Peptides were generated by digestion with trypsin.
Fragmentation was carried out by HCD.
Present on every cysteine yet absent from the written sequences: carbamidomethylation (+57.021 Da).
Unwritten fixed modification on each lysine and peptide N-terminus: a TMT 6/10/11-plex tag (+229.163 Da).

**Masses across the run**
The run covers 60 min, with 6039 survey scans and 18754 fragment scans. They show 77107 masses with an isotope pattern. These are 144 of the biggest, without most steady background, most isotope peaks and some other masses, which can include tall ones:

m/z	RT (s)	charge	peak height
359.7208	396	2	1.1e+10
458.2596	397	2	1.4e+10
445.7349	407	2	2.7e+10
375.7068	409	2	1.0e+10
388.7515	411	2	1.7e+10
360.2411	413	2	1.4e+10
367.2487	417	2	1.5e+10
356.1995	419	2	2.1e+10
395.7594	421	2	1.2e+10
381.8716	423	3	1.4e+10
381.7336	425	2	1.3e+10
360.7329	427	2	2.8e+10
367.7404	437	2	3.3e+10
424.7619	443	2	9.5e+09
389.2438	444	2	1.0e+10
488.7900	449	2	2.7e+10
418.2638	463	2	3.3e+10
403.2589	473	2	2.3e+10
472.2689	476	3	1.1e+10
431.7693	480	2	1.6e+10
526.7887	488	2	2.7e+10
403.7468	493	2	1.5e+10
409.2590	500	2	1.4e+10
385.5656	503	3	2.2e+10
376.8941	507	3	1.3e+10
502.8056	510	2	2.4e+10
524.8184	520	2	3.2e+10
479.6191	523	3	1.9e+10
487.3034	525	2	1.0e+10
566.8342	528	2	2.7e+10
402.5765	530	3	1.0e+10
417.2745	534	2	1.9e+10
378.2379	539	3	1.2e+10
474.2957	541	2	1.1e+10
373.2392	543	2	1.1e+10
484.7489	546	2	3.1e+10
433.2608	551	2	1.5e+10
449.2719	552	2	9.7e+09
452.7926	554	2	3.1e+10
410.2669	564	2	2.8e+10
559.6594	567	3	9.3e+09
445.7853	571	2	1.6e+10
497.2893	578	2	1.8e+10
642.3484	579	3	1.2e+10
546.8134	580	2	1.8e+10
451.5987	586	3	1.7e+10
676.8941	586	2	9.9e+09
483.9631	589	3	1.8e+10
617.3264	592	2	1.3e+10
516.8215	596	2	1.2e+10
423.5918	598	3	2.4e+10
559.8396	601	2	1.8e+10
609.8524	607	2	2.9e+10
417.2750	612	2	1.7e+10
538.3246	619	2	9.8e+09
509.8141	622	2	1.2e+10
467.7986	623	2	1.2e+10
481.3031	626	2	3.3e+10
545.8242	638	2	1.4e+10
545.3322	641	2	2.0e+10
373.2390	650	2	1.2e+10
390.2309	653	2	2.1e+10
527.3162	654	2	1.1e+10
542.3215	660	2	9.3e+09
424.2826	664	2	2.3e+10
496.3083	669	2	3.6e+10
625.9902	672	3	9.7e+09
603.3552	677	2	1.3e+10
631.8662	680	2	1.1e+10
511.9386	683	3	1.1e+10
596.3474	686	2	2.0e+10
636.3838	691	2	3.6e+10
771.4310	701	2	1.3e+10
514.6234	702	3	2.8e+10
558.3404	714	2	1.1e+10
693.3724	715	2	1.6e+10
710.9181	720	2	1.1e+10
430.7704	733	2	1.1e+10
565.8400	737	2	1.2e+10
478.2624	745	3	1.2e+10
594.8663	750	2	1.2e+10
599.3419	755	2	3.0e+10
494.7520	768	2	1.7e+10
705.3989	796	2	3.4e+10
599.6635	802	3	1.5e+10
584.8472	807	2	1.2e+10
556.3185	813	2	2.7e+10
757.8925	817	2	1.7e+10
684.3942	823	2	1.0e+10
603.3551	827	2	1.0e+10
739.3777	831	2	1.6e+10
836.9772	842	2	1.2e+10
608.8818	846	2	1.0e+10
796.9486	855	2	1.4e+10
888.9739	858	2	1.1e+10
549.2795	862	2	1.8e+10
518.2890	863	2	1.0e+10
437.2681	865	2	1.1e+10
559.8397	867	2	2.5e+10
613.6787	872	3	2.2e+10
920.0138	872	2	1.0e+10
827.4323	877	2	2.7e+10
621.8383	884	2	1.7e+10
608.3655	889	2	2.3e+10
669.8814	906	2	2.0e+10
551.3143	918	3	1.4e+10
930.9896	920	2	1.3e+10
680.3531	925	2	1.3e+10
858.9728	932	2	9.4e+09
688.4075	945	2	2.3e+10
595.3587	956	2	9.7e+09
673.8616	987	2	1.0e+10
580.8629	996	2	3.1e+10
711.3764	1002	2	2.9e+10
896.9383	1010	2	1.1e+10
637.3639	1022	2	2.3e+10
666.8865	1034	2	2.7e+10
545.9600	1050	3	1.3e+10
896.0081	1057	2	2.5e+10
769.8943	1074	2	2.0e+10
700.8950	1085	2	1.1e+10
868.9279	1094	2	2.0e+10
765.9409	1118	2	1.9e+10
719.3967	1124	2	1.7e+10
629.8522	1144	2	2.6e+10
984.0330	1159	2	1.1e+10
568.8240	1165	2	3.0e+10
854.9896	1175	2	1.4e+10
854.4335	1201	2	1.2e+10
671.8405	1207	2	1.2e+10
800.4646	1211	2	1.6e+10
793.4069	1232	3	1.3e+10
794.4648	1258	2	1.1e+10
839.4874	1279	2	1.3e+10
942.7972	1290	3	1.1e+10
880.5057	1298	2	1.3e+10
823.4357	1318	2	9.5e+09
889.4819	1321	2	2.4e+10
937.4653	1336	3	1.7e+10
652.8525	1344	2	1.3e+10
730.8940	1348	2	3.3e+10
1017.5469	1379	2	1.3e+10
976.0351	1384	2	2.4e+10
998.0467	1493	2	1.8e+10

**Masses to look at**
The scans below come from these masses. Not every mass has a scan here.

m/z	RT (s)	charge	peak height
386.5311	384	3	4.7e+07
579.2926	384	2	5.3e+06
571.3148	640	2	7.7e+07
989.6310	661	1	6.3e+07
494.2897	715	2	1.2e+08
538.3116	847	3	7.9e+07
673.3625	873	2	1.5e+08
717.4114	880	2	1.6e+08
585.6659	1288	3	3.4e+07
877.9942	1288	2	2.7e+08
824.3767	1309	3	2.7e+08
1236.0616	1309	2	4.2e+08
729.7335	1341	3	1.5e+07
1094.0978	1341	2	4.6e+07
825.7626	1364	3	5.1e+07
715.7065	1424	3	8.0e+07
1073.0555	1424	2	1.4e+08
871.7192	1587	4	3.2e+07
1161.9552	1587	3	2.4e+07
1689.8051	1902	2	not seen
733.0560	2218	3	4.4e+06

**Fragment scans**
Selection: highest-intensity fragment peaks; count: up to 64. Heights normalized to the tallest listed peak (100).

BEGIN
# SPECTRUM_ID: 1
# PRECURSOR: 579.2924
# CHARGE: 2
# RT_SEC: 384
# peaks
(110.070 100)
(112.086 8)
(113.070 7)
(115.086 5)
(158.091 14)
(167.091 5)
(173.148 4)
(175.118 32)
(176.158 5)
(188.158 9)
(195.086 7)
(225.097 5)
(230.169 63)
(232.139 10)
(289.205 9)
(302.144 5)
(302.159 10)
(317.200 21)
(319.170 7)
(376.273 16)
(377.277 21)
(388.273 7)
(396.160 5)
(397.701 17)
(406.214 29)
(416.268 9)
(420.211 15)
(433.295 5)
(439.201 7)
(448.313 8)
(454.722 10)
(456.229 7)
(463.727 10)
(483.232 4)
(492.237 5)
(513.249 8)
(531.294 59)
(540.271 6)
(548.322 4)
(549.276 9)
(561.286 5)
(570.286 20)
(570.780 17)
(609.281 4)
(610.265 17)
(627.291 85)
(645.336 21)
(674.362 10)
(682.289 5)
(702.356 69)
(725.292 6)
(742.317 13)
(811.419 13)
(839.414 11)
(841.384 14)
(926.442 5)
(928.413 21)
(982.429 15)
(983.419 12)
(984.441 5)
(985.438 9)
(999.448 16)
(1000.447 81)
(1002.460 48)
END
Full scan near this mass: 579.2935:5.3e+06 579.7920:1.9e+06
Call: SVDNGHSGR - very high, 99%
Assigned peaks:
* 110.070 = immonium H
* 627.291 = y6
* 702.356 = b5
* 230.169 = whole tag
* 531.294 = b3
* 175.118 = y1
* 317.200 = b1
* 645.336 = b4
* 570.286 = precursor-H2O^2
* 570.780 = precursor-NH3^2
* 610.265 = y6-NH3
* 420.211 = b6^2
* 158.091 = y1-NH3
* 841.384 = y8
* 811.419 = a6
* 742.317 = y7
* 839.414 = b6
* 454.722 = b7-H2O^2
* 674.362 = a5
* 232.139 = y2
* 463.727 = b7^2
* 289.205 = a1
* 416.268 = b2
* 513.249 = y5
* 112.086 = immonium R-NH3
* 319.170 = y3
* 195.086 = int. GH
* 439.201 = y4-NH3
* 388.273 = a2
* 456.229 = y4
* 725.292 = y7-NH3
* 302.144 = y3-NH3
* 492.237 = b8^2
* 396.160 = int. NGHS
* 167.091 = int. GH-CO
* 225.097 = int. HS
* 926.442 = b7
* 483.232 = b8-H2O^2
* 609.281 = y6-H2O

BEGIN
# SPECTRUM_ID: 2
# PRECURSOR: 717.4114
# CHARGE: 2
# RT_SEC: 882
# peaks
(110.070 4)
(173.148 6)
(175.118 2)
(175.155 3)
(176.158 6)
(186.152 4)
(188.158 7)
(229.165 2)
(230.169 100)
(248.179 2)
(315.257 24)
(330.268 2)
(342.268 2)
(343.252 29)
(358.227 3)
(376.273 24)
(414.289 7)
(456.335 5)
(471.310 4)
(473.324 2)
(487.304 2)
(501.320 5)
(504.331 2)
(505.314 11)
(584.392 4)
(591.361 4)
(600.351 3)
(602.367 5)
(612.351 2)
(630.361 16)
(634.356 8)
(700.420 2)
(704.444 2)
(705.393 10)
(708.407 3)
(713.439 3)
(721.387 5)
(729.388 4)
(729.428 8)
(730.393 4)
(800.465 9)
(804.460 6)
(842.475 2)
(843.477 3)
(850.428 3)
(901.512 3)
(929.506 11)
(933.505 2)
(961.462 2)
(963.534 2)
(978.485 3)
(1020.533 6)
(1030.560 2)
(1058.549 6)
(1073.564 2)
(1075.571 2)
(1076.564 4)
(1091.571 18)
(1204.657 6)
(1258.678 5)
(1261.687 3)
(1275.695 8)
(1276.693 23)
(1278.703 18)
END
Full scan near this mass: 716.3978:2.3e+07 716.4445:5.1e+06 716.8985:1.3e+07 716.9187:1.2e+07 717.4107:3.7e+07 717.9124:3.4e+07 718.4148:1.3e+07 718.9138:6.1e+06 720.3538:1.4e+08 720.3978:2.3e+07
Call: ILQESEEK - very high, 99%
Assigned peaks:
* 230.169 = whole tag
* 343.252 = b1
* 376.273 = y1
* 315.257 = a1
* 1091.571 = y7
* 505.314 = y2
* 929.506 = b6
* 800.465 = b5
* 634.356 = y3
* 1058.549 = b7
* 456.335 = b2
* 721.387 = y4
* 584.392 = b3
* 850.428 = y5
* 713.439 = b4
* 978.485 = y6
* 901.512 = a6
* 708.407 = precursor-H2O^2
* 487.304 = y2-H2O
* 1073.564 = y7-H2O
* 961.462 = y6-NH3
* 1030.560 = a7

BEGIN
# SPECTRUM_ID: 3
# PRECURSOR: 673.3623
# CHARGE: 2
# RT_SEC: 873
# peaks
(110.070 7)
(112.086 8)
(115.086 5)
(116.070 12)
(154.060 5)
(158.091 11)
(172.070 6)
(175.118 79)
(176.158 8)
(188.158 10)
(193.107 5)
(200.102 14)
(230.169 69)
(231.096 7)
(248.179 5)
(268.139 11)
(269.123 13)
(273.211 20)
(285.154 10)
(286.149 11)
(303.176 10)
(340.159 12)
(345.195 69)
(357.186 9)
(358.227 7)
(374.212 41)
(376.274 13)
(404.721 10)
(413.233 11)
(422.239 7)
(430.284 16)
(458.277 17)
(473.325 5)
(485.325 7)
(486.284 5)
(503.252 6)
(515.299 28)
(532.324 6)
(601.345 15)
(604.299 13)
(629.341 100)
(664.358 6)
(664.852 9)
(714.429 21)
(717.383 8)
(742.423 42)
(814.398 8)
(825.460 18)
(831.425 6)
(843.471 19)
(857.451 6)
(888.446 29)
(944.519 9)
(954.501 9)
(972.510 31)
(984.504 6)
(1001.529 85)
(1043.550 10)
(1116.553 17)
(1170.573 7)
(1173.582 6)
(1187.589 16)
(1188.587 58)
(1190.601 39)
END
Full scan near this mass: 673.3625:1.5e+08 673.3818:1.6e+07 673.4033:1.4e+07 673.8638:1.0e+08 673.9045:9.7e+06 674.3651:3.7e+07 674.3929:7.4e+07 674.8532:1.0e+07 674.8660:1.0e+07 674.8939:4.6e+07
Call: DLGNLTEAQR - very high, 99%
Assigned peaks:
* 629.341 = b4
* 1001.529 = y9
* 175.118 = y1
* 345.195 = b1
* 230.169 = whole tag
* 742.423 = b5
* 374.212 = y3
* 972.510 = b7
* 888.446 = y8
* 515.299 = b3
* 714.429 = a5
* 843.471 = b6
* 825.460 = b6-H2O
* 458.277 = b2
* 430.284 = a2
* 601.345 = a4
* 200.102 = int. AQ
* 604.299 = y5
* 286.149 = y2-NH3
* 158.091 = y1-NH3
* 1043.550 = b8
* 285.154 = int. LGN
* 303.176 = y2
* 954.501 = b7-H2O
* 944.519 = a7
* 664.852 = precursor-NH3^2
* 357.186 = y3-NH3
* 112.086 = immonium R-NH3
* 717.383 = y6
* 814.398 = y7-NH3
* 231.096 = int. TE
* 503.252 = y4
* 664.358 = precursor-H2O^2
* 172.070 = int. GN
* 831.425 = y7
* 984.504 = y9-NH3

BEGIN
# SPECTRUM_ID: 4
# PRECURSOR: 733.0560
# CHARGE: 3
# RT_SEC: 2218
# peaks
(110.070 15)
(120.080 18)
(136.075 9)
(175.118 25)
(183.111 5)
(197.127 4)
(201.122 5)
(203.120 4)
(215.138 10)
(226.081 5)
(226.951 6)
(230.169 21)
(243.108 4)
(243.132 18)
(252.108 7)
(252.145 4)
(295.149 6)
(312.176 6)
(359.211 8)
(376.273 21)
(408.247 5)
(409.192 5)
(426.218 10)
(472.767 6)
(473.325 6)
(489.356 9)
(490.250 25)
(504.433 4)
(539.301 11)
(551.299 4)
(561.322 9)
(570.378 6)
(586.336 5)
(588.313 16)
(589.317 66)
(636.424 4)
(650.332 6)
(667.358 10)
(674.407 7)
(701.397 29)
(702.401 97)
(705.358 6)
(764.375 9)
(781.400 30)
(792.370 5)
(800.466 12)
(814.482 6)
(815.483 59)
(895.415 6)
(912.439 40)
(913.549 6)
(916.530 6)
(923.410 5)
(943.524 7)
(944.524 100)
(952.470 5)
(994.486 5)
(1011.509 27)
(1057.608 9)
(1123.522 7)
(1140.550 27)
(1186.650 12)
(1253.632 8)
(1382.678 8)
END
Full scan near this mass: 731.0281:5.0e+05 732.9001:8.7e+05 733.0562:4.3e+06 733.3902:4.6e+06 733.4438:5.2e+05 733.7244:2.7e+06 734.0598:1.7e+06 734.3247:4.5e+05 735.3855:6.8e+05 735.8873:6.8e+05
Call: EMVLLEIEVMNQLNHR - very high, 99%
Assigned peaks:
* 944.524 = b6
* 702.401 = b4
* 589.317 = b3
* 815.483 = b5
* 912.439 = y7
* 781.400 = y6
* 1011.509 = y8
* 1140.550 = y9
* 490.250 = b2
* 175.118 = y1
* 230.169 = whole tag
* 243.132 = int. LE
* 110.070 = immonium H
* 1186.650 = b8
* 539.301 = y4
* 426.218 = y3
* 215.138 = int. LE-CO
* 667.358 = y5
* 561.322 = a3
* 1057.608 = b7
* 764.375 = y6-NH3
* 1382.678 = y11
* 1253.632 = y10
* 359.211 = b1
* 1123.522 = y9-NH3
* 674.407 = a4
* 252.108 = int. NH
* 295.149 = y2-NH3
* 312.176 = y2
* 916.530 = a6
* 650.332 = y5-NH3
* 895.415 = y7-NH3
* 994.486 = y8-NH3
* 409.192 = y3-NH3
* 243.108 = int. NQ

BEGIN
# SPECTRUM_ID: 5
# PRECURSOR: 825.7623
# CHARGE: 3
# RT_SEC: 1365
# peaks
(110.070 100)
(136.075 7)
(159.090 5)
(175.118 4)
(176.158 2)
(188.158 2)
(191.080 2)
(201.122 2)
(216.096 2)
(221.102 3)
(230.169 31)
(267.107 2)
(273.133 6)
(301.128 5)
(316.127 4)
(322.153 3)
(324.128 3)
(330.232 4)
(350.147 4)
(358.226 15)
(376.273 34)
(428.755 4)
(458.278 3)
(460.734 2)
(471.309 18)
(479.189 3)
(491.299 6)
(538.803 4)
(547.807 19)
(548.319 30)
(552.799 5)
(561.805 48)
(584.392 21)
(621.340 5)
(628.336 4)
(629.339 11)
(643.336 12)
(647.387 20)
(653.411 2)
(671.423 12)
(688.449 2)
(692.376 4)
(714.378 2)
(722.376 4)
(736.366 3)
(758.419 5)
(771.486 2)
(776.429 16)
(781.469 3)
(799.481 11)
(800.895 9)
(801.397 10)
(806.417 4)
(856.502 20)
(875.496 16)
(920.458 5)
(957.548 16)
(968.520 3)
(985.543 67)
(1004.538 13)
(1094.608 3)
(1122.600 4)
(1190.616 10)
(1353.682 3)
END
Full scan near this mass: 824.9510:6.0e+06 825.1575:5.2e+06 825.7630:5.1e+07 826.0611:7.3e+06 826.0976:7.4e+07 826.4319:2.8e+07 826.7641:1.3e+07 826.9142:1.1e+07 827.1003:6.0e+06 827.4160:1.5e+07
Call: QLLSQGEHYWEVEVGDK - very high, 99%
Assigned peaks:
* 110.070 = immonium H
* 985.543 = b7
* 561.805 = b8^2
* 376.273 = y1
* 230.169 = whole tag
* 548.319 = y3
* 584.392 = b3
* 856.502 = b6
* 647.387 = y4
* 471.309 = b2
* 776.429 = y5
* 875.496 = y6
* 957.548 = a7
* 358.226 = b1
* 1004.538 = y7
* 643.336 = b9^2
* 671.423 = b4
* 799.481 = b5
* 1190.616 = y8
* 801.397 = b11^2 iso1
* 800.895 = b11^2
* 136.075 = immonium Y
* 491.299 = y2
* 273.133 = int. HY-CO
* 552.799 = b8-H2O^2
* 159.090 = immonium W
* 301.128 = int. HY
* 758.419 = y5-H2O
* 1122.600 = b8
* 316.127 = int. WE
* 330.232 = a1
* 350.147 = int. YW
* 479.189 = int. YWE
* 1353.682 = y9
* 324.128 = int. GEH
* 968.520 = b7-NH3
* 1094.608 = a8
* 781.469 = b5-H2O
* 322.153 = int. YW-CO
* 201.122 = int. LS
* 771.486 = a5
* 216.096 = int. SQ
* 653.411 = b4-H2O
* 267.107 = int. EH

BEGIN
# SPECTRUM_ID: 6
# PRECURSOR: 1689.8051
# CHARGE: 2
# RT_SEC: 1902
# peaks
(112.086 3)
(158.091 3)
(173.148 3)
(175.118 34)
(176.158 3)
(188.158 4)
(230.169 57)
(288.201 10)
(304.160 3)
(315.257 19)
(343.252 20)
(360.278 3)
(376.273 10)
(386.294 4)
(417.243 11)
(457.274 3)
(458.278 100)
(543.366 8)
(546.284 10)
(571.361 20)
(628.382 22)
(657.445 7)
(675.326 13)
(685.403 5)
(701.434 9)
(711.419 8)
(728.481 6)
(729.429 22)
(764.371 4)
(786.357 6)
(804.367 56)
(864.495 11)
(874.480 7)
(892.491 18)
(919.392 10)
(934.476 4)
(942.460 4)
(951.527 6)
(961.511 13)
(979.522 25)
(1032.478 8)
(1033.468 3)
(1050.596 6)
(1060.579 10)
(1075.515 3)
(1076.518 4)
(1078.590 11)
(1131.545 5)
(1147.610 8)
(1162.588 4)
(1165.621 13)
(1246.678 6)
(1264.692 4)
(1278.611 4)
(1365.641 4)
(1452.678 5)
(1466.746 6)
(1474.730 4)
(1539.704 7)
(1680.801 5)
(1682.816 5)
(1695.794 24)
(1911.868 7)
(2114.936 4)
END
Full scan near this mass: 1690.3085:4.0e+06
Call: IDIGTYSVSVSDTDGVSSSFVLDEEELER with an M+1 precursor - very high, 99%
Assigned peaks:
* 458.278 = b2
* 230.169 = whole tag
* 804.367 = y6
* 175.118 = y1
* 979.522 = b7
* 1695.794 = y15
* 729.429 = b5
* 628.382 = b4
* 343.252 = b1
* 571.361 = b3
* 315.257 = a1
* 892.491 = b6
* 961.511 = b7-H2O
* 1165.621 = b9
* 675.326 = y5
* 1078.590 = b8
* 864.495 = a6
* 417.243 = y3
* 546.284 = y4
* 919.392 = y7
* 1060.579 = b8-H2O
* 701.434 = a5
* 1032.478 = y8
* 711.419 = b5-H2O
* 1147.610 = b9-H2O
* 543.366 = a3
* 874.480 = b6-H2O
* 1539.704 = y13
* 1911.868 = y17
* 786.357 = y6-H2O
* 951.527 = a7
* 1050.596 = a8
* 1466.746 = b12
* 1246.678 = b10-H2O
* 1131.545 = y9
* 1680.801 = precursor-NH3^2
* 1452.678 = y12
* 1682.816 = b14
* 1264.692 = b10
* 1278.611 = y10
* 1365.641 = y11
* 158.091 = y1-NH3
* 304.160 = y2
* 112.086 = immonium R-NH3

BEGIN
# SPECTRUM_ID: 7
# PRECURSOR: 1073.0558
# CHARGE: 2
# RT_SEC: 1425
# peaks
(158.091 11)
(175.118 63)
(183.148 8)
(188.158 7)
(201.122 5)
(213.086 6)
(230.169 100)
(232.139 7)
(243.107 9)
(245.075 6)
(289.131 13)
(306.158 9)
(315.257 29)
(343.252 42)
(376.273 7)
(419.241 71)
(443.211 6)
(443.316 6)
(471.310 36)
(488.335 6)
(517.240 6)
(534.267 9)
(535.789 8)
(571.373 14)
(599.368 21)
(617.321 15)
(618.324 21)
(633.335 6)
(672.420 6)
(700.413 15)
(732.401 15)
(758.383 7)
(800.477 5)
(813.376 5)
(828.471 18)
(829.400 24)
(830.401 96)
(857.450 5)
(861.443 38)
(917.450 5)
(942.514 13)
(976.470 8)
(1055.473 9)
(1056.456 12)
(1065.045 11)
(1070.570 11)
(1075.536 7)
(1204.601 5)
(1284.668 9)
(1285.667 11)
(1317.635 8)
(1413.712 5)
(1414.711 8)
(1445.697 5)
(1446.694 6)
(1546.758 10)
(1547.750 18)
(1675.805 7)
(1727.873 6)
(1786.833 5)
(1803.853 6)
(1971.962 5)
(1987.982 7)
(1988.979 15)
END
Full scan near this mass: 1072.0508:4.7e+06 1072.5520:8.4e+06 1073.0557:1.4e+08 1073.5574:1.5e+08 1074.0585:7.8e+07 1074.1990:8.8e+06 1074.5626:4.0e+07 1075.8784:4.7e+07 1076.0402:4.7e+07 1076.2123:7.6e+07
Call: LQQTQNQVDEVVDIMR - very high, 99%
Assigned peaks:
* 230.169 = whole tag
* 419.241 = y3
* 175.118 = y1
* 343.252 = b1
* 861.443 = y7
* 471.310 = b2
* 315.257 = a1
* 599.368 = b3
* 828.471 = b5
* 700.413 = b4
* 732.401 = y6
* 571.373 = a3
* 289.131 = y2-NH3
* 942.514 = b6
* 1070.570 = b7
* 1285.667 = b9 iso1
* 158.091 = y1-NH3
* 1284.668 = b9
* 306.158 = y2
* 243.107 = int. QN
* 534.267 = y4
* 976.470 = y8
* 1414.711 = b10 iso1
* 1317.635 = y11
* 1075.536 = y9
* 633.335 = y5
* 245.075 = int. DE
* 443.211 = int. VDEV
* 1446.694 = y12 iso1
* 443.316 = a2
* 672.420 = a4
* 517.240 = y4-NH3
* 1413.712 = b10
* 800.477 = a5
* 1445.697 = y12

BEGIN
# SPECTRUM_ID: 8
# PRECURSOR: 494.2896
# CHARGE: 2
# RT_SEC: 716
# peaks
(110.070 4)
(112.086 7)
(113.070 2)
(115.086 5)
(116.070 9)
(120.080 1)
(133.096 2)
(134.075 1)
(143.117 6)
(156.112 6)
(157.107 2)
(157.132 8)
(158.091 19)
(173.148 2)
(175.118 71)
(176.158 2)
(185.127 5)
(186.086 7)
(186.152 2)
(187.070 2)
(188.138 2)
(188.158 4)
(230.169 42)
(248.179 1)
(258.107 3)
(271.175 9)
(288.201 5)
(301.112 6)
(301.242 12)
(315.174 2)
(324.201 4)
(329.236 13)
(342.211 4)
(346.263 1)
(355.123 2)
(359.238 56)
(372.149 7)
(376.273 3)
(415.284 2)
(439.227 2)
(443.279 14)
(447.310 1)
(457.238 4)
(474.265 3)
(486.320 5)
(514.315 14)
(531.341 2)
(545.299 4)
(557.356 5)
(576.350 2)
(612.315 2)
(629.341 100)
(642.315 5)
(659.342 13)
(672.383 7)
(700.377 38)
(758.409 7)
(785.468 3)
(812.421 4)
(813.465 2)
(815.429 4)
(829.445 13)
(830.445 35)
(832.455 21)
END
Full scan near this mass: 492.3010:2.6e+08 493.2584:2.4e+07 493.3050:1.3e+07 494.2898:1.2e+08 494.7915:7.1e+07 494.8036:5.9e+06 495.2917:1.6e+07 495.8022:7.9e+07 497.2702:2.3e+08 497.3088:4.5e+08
Call: VNADALR - very high, 99%
Assigned peaks:
* 629.341 = b4
* 175.118 = y1
* 359.238 = y3
* 230.169 = whole tag
* 700.377 = b5
* 158.091 = y1-NH3
* 443.279 = b2
* 514.315 = b3
* 329.236 = b1
* 659.342 = y6
* 301.242 = a1
* 271.175 = y2-NH3
* 157.132 = int. AL-CO
* 186.086 = int. NA
* 372.149 = int. NADA
* 672.383 = a5
* 112.086 = immonium R-NH3
* 301.112 = int. NAD
* 288.201 = y2
* 642.315 = y6-NH3
* 486.320 = a3
* 185.127 = int. AL
* 457.238 = y4-NH3
* 342.211 = y3-NH3
* 545.299 = y5
* 785.468 = a6
* 474.265 = y4
* 258.107 = int. ADA
* 813.465 = b6
* 612.315 = b4-NH3
* 187.070 = int. AD
* 157.107 = y1-H2O
* 415.284 = a2

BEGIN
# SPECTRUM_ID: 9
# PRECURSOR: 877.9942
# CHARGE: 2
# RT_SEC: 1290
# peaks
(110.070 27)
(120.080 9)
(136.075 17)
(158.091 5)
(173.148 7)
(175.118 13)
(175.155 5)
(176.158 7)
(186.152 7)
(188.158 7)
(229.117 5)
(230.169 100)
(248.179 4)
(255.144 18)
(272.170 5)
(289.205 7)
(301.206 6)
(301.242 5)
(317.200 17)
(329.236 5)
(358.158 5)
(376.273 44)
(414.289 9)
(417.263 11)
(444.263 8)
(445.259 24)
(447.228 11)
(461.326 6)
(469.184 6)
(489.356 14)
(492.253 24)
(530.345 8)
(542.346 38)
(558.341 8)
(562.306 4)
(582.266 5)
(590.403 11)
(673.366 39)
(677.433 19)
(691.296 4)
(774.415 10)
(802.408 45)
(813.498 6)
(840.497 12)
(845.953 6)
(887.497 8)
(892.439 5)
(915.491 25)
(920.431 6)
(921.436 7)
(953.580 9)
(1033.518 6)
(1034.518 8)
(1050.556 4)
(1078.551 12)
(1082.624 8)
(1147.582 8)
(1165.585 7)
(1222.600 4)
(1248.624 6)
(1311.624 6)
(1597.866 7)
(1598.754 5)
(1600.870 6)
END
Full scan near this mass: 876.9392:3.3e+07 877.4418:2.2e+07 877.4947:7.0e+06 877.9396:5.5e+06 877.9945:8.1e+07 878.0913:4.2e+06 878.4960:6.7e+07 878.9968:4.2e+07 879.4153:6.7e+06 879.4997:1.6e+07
Call: SQIDELYSTIK - very high, 99%
Assigned peaks:
* 230.169 = whole tag
* 802.408 = b5
* 376.273 = y1
* 673.366 = b4
* 915.491 = b6
* 445.259 = b2
* 677.433 = y4
* 317.200 = b1
* 136.075 = immonium Y
* 489.356 = y2
* 840.497 = y5
* 1078.551 = b7
* 590.403 = y3
* 417.263 = a2
* 774.415 = a5
* 953.580 = y6
* 1082.624 = y7
* 558.341 = b3
* 887.497 = a6
* 1147.582 = b8-H2O
* 530.345 = a3
* 289.205 = a1
* 1165.585 = b8
* 1248.624 = b9-H2O
* 358.158 = int. IDE
* 229.117 = int. ID
* 1050.556 = a7

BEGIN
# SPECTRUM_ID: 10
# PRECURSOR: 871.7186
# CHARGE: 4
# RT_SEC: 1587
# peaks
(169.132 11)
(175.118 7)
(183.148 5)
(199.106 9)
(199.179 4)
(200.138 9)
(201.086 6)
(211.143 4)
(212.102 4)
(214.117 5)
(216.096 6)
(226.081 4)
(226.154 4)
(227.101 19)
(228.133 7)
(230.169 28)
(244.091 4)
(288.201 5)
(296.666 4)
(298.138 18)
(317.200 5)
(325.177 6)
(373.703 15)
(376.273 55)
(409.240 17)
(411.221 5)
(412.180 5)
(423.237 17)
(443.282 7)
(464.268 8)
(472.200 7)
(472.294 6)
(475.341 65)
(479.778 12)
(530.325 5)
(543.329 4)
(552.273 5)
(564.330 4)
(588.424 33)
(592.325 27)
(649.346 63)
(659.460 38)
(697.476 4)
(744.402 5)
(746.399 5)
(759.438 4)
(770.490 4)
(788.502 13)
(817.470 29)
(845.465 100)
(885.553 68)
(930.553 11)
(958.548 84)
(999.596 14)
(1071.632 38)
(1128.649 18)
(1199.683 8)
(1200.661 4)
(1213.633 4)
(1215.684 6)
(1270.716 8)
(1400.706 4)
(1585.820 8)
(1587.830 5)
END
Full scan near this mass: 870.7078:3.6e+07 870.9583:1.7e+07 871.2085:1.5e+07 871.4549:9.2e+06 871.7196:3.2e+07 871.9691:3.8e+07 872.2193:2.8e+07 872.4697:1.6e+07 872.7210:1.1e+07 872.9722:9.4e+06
Call: SFQGPVLIGSSQGGVNIEDVAAENPEAIVK - very high, 99%
Assigned peaks:
* 845.465 = b6
* 958.548 = b7
* 885.553 = y6
* 475.341 = y2
* 649.346 = b4
* 376.273 = y1
* 659.460 = y4
* 1071.632 = b8
* 588.424 = y3
* 817.470 = a6
* 230.169 = whole tag
* 592.325 = b3
* 227.101 = int. PE
* 1128.649 = b9
* 298.138 = int. PEA
* 999.596 = y7
* 788.502 = y5
* 930.553 = a7
* 200.138 = int. NI-CO
* 199.106 = int. PE-CO
* 464.268 = b2
* 1270.716 = y10
* 1199.683 = y9
* 472.200 = int. NIED
* 443.282 = y6^2
* 228.133 = int. NI
* 1215.684 = b10
* 216.096 = int. SQ
* 201.086 = int. AE
* 412.180 = int. AENP
* 411.221 = int. PEAI
* 214.117 = int. VN
* 746.399 = b5
* 317.200 = b1
* 770.490 = y5-H2O
* 212.102 = int. NP
* 244.091 = int. EN
* 226.081 = int. EN-H2O
* 564.330 = a3

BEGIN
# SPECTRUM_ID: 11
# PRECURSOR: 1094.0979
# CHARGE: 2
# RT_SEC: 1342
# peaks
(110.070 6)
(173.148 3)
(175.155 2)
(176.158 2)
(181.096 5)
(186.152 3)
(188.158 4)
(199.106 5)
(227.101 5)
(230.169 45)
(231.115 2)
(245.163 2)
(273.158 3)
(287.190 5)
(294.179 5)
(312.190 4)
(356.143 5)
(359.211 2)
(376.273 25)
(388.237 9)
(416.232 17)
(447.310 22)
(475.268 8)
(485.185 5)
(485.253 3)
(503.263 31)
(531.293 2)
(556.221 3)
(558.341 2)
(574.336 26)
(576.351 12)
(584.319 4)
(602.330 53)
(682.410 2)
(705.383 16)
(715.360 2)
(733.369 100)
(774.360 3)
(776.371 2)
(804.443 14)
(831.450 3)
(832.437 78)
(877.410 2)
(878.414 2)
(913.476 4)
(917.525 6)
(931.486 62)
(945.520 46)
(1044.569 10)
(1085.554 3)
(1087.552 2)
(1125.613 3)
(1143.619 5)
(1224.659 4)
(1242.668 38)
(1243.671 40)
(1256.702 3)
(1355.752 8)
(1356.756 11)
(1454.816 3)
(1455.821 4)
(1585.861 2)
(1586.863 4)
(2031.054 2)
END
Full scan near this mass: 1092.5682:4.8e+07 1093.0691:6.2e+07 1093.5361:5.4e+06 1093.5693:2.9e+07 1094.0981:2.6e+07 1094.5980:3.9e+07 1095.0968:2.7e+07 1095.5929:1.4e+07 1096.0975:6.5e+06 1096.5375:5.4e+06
Call: GESVMVLPTLPEEEAK - very high, 99%
Assigned peaks:
* 733.369 = b5
* 832.437 = b6
* 931.486 = y6
* 602.330 = b4
* 945.520 = b7
* 230.169 = whole tag
* 1243.671 = y9 iso1
* 1242.668 = y9
* 503.263 = b3
* 574.336 = a4
* 376.273 = y1
* 447.310 = y2
* 416.232 = b2
* 804.443 = a6
* 576.351 = y3
* 1356.756 = y10 iso1
* 1044.569 = y7
* 388.237 = a2
* 475.268 = a3
* 1355.752 = y10
* 917.525 = a7
* 287.190 = b1
* 1143.619 = b9
* 181.096 = int. PT-H2O
* 356.143 = int. PEE
* 199.106 = int. PT
* 485.185 = int. PEEE
* 227.101 = int. PE
* 294.179 = int. LPT-H2O
* 584.319 = b4-H2O
* 1224.659 = y9-H2O
* 312.190 = int. LPT
* 1455.821 = y11 iso1
* 1586.863 = y12 iso1
* 913.476 = y6-H2O
* 485.253 = b3-H2O
* 556.221 = int. PEEEA
* 1454.816 = y11
* 1125.613 = b9-H2O
* 1256.702 = b10
* 558.341 = y3-H2O
* 715.360 = b5-H2O
* 231.115 = int. VM
* 1585.861 = y12

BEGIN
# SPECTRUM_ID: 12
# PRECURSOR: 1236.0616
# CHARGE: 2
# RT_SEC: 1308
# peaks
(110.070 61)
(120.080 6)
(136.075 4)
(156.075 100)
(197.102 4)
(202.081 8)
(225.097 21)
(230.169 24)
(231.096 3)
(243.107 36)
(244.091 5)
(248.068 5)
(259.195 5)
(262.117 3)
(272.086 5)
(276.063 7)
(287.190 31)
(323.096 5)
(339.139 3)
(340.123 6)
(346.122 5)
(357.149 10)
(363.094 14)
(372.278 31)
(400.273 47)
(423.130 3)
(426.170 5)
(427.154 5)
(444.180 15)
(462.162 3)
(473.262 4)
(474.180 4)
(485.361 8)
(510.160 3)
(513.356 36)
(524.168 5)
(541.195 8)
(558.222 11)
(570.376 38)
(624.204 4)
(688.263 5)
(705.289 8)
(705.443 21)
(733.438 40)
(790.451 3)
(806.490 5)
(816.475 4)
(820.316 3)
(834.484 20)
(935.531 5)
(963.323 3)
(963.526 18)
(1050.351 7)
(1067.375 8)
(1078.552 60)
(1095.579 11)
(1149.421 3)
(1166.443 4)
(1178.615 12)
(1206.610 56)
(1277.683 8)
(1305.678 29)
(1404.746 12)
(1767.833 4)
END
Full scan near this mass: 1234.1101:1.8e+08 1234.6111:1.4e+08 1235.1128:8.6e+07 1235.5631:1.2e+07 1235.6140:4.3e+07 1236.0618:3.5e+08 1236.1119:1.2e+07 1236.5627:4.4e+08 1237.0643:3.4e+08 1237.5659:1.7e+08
Call: GILGYTEDQVVSCDFNSNSH - very high, 99%
Assigned peaks:
* 156.075 = y1
* 110.070 = immonium H
* 1078.552 = b8
* 1206.610 = b9
* 400.273 = b2
* 733.438 = b5
* 570.376 = b4
* 243.107 = y2
* 513.356 = b3
* 287.190 = b1
* 372.278 = a2
* 1305.678 = b10
* 230.169 = whole tag
* 705.443 = a5
* 225.097 = y2-H2O
* 834.484 = b6
* 963.526 = b7
* 444.180 = y4
* 363.094 = int. SCD
* 1404.746 = b11
* 1178.615 = a9
* 558.222 = y5
* 357.149 = y3
* 705.289 = y6
* 202.081 = int. NS
* 1277.683 = a10
* 541.195 = y5-NH3
* 1067.375 = y9
* 485.361 = a3
* 276.063 = int. CD
* 1050.351 = y9-NH3
* 120.080 = immonium F
* 340.123 = y3-NH3
* 259.195 = a1
* 244.091 = int. DQ
* 426.170 = y4-H2O
* 935.531 = a7
* 688.263 = y6-NH3
* 248.068 = int. SC
* 806.490 = a6
* 346.122 = int. TED
* 427.154 = y4-NH3
* 136.075 = immonium Y
* 816.475 = b6-H2O
* 474.180 = int. TEDQ
* 1166.443 = y10
* 462.162 = int. VSCD
* 231.096 = int. TE
* 820.316 = y7
* 262.117 = int. FN
* 339.139 = y3-H2O
* 423.130 = int. CDF
* 510.160 = int. SCDF
* 1149.421 = y10-NH3
* 963.323 = y8-NH3

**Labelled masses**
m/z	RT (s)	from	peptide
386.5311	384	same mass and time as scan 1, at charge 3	SVDNGHSGR
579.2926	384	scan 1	SVDNGHSGR
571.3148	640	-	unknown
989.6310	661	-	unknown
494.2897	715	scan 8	VNADALR
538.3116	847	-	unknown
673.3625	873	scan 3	DLGNLTEAQR
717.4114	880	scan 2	ILQESEEK
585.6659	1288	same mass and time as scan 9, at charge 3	SQIDELYSTIK
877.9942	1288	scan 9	SQIDELYSTIK
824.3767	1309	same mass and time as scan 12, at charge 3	GILGYTEDQVVSCDFNSNSH
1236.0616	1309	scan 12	GILGYTEDQVVSCDFNSNSH
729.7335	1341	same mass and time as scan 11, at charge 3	GESVMVLPTLPEEEAK
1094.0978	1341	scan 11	GESVMVLPTLPEEEAK
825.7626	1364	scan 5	QLLSQGEHYWEVEVGDK
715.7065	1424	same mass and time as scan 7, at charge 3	LQQTQNQVDEVVDIMR
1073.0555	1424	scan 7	LQQTQNQVDEVVDIMR
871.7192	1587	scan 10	SFQGPVLIGSSQGGVNIEDVAAENPEAIVK
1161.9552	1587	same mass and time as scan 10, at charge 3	SFQGPVLIGSSQGGVNIEDVAAENPEAIVK
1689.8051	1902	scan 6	IDIGTYSVSVSDTDGVSSSFVLDEEELER with an M+1 precursor
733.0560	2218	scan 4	EMVLLEIEVMNQLNHR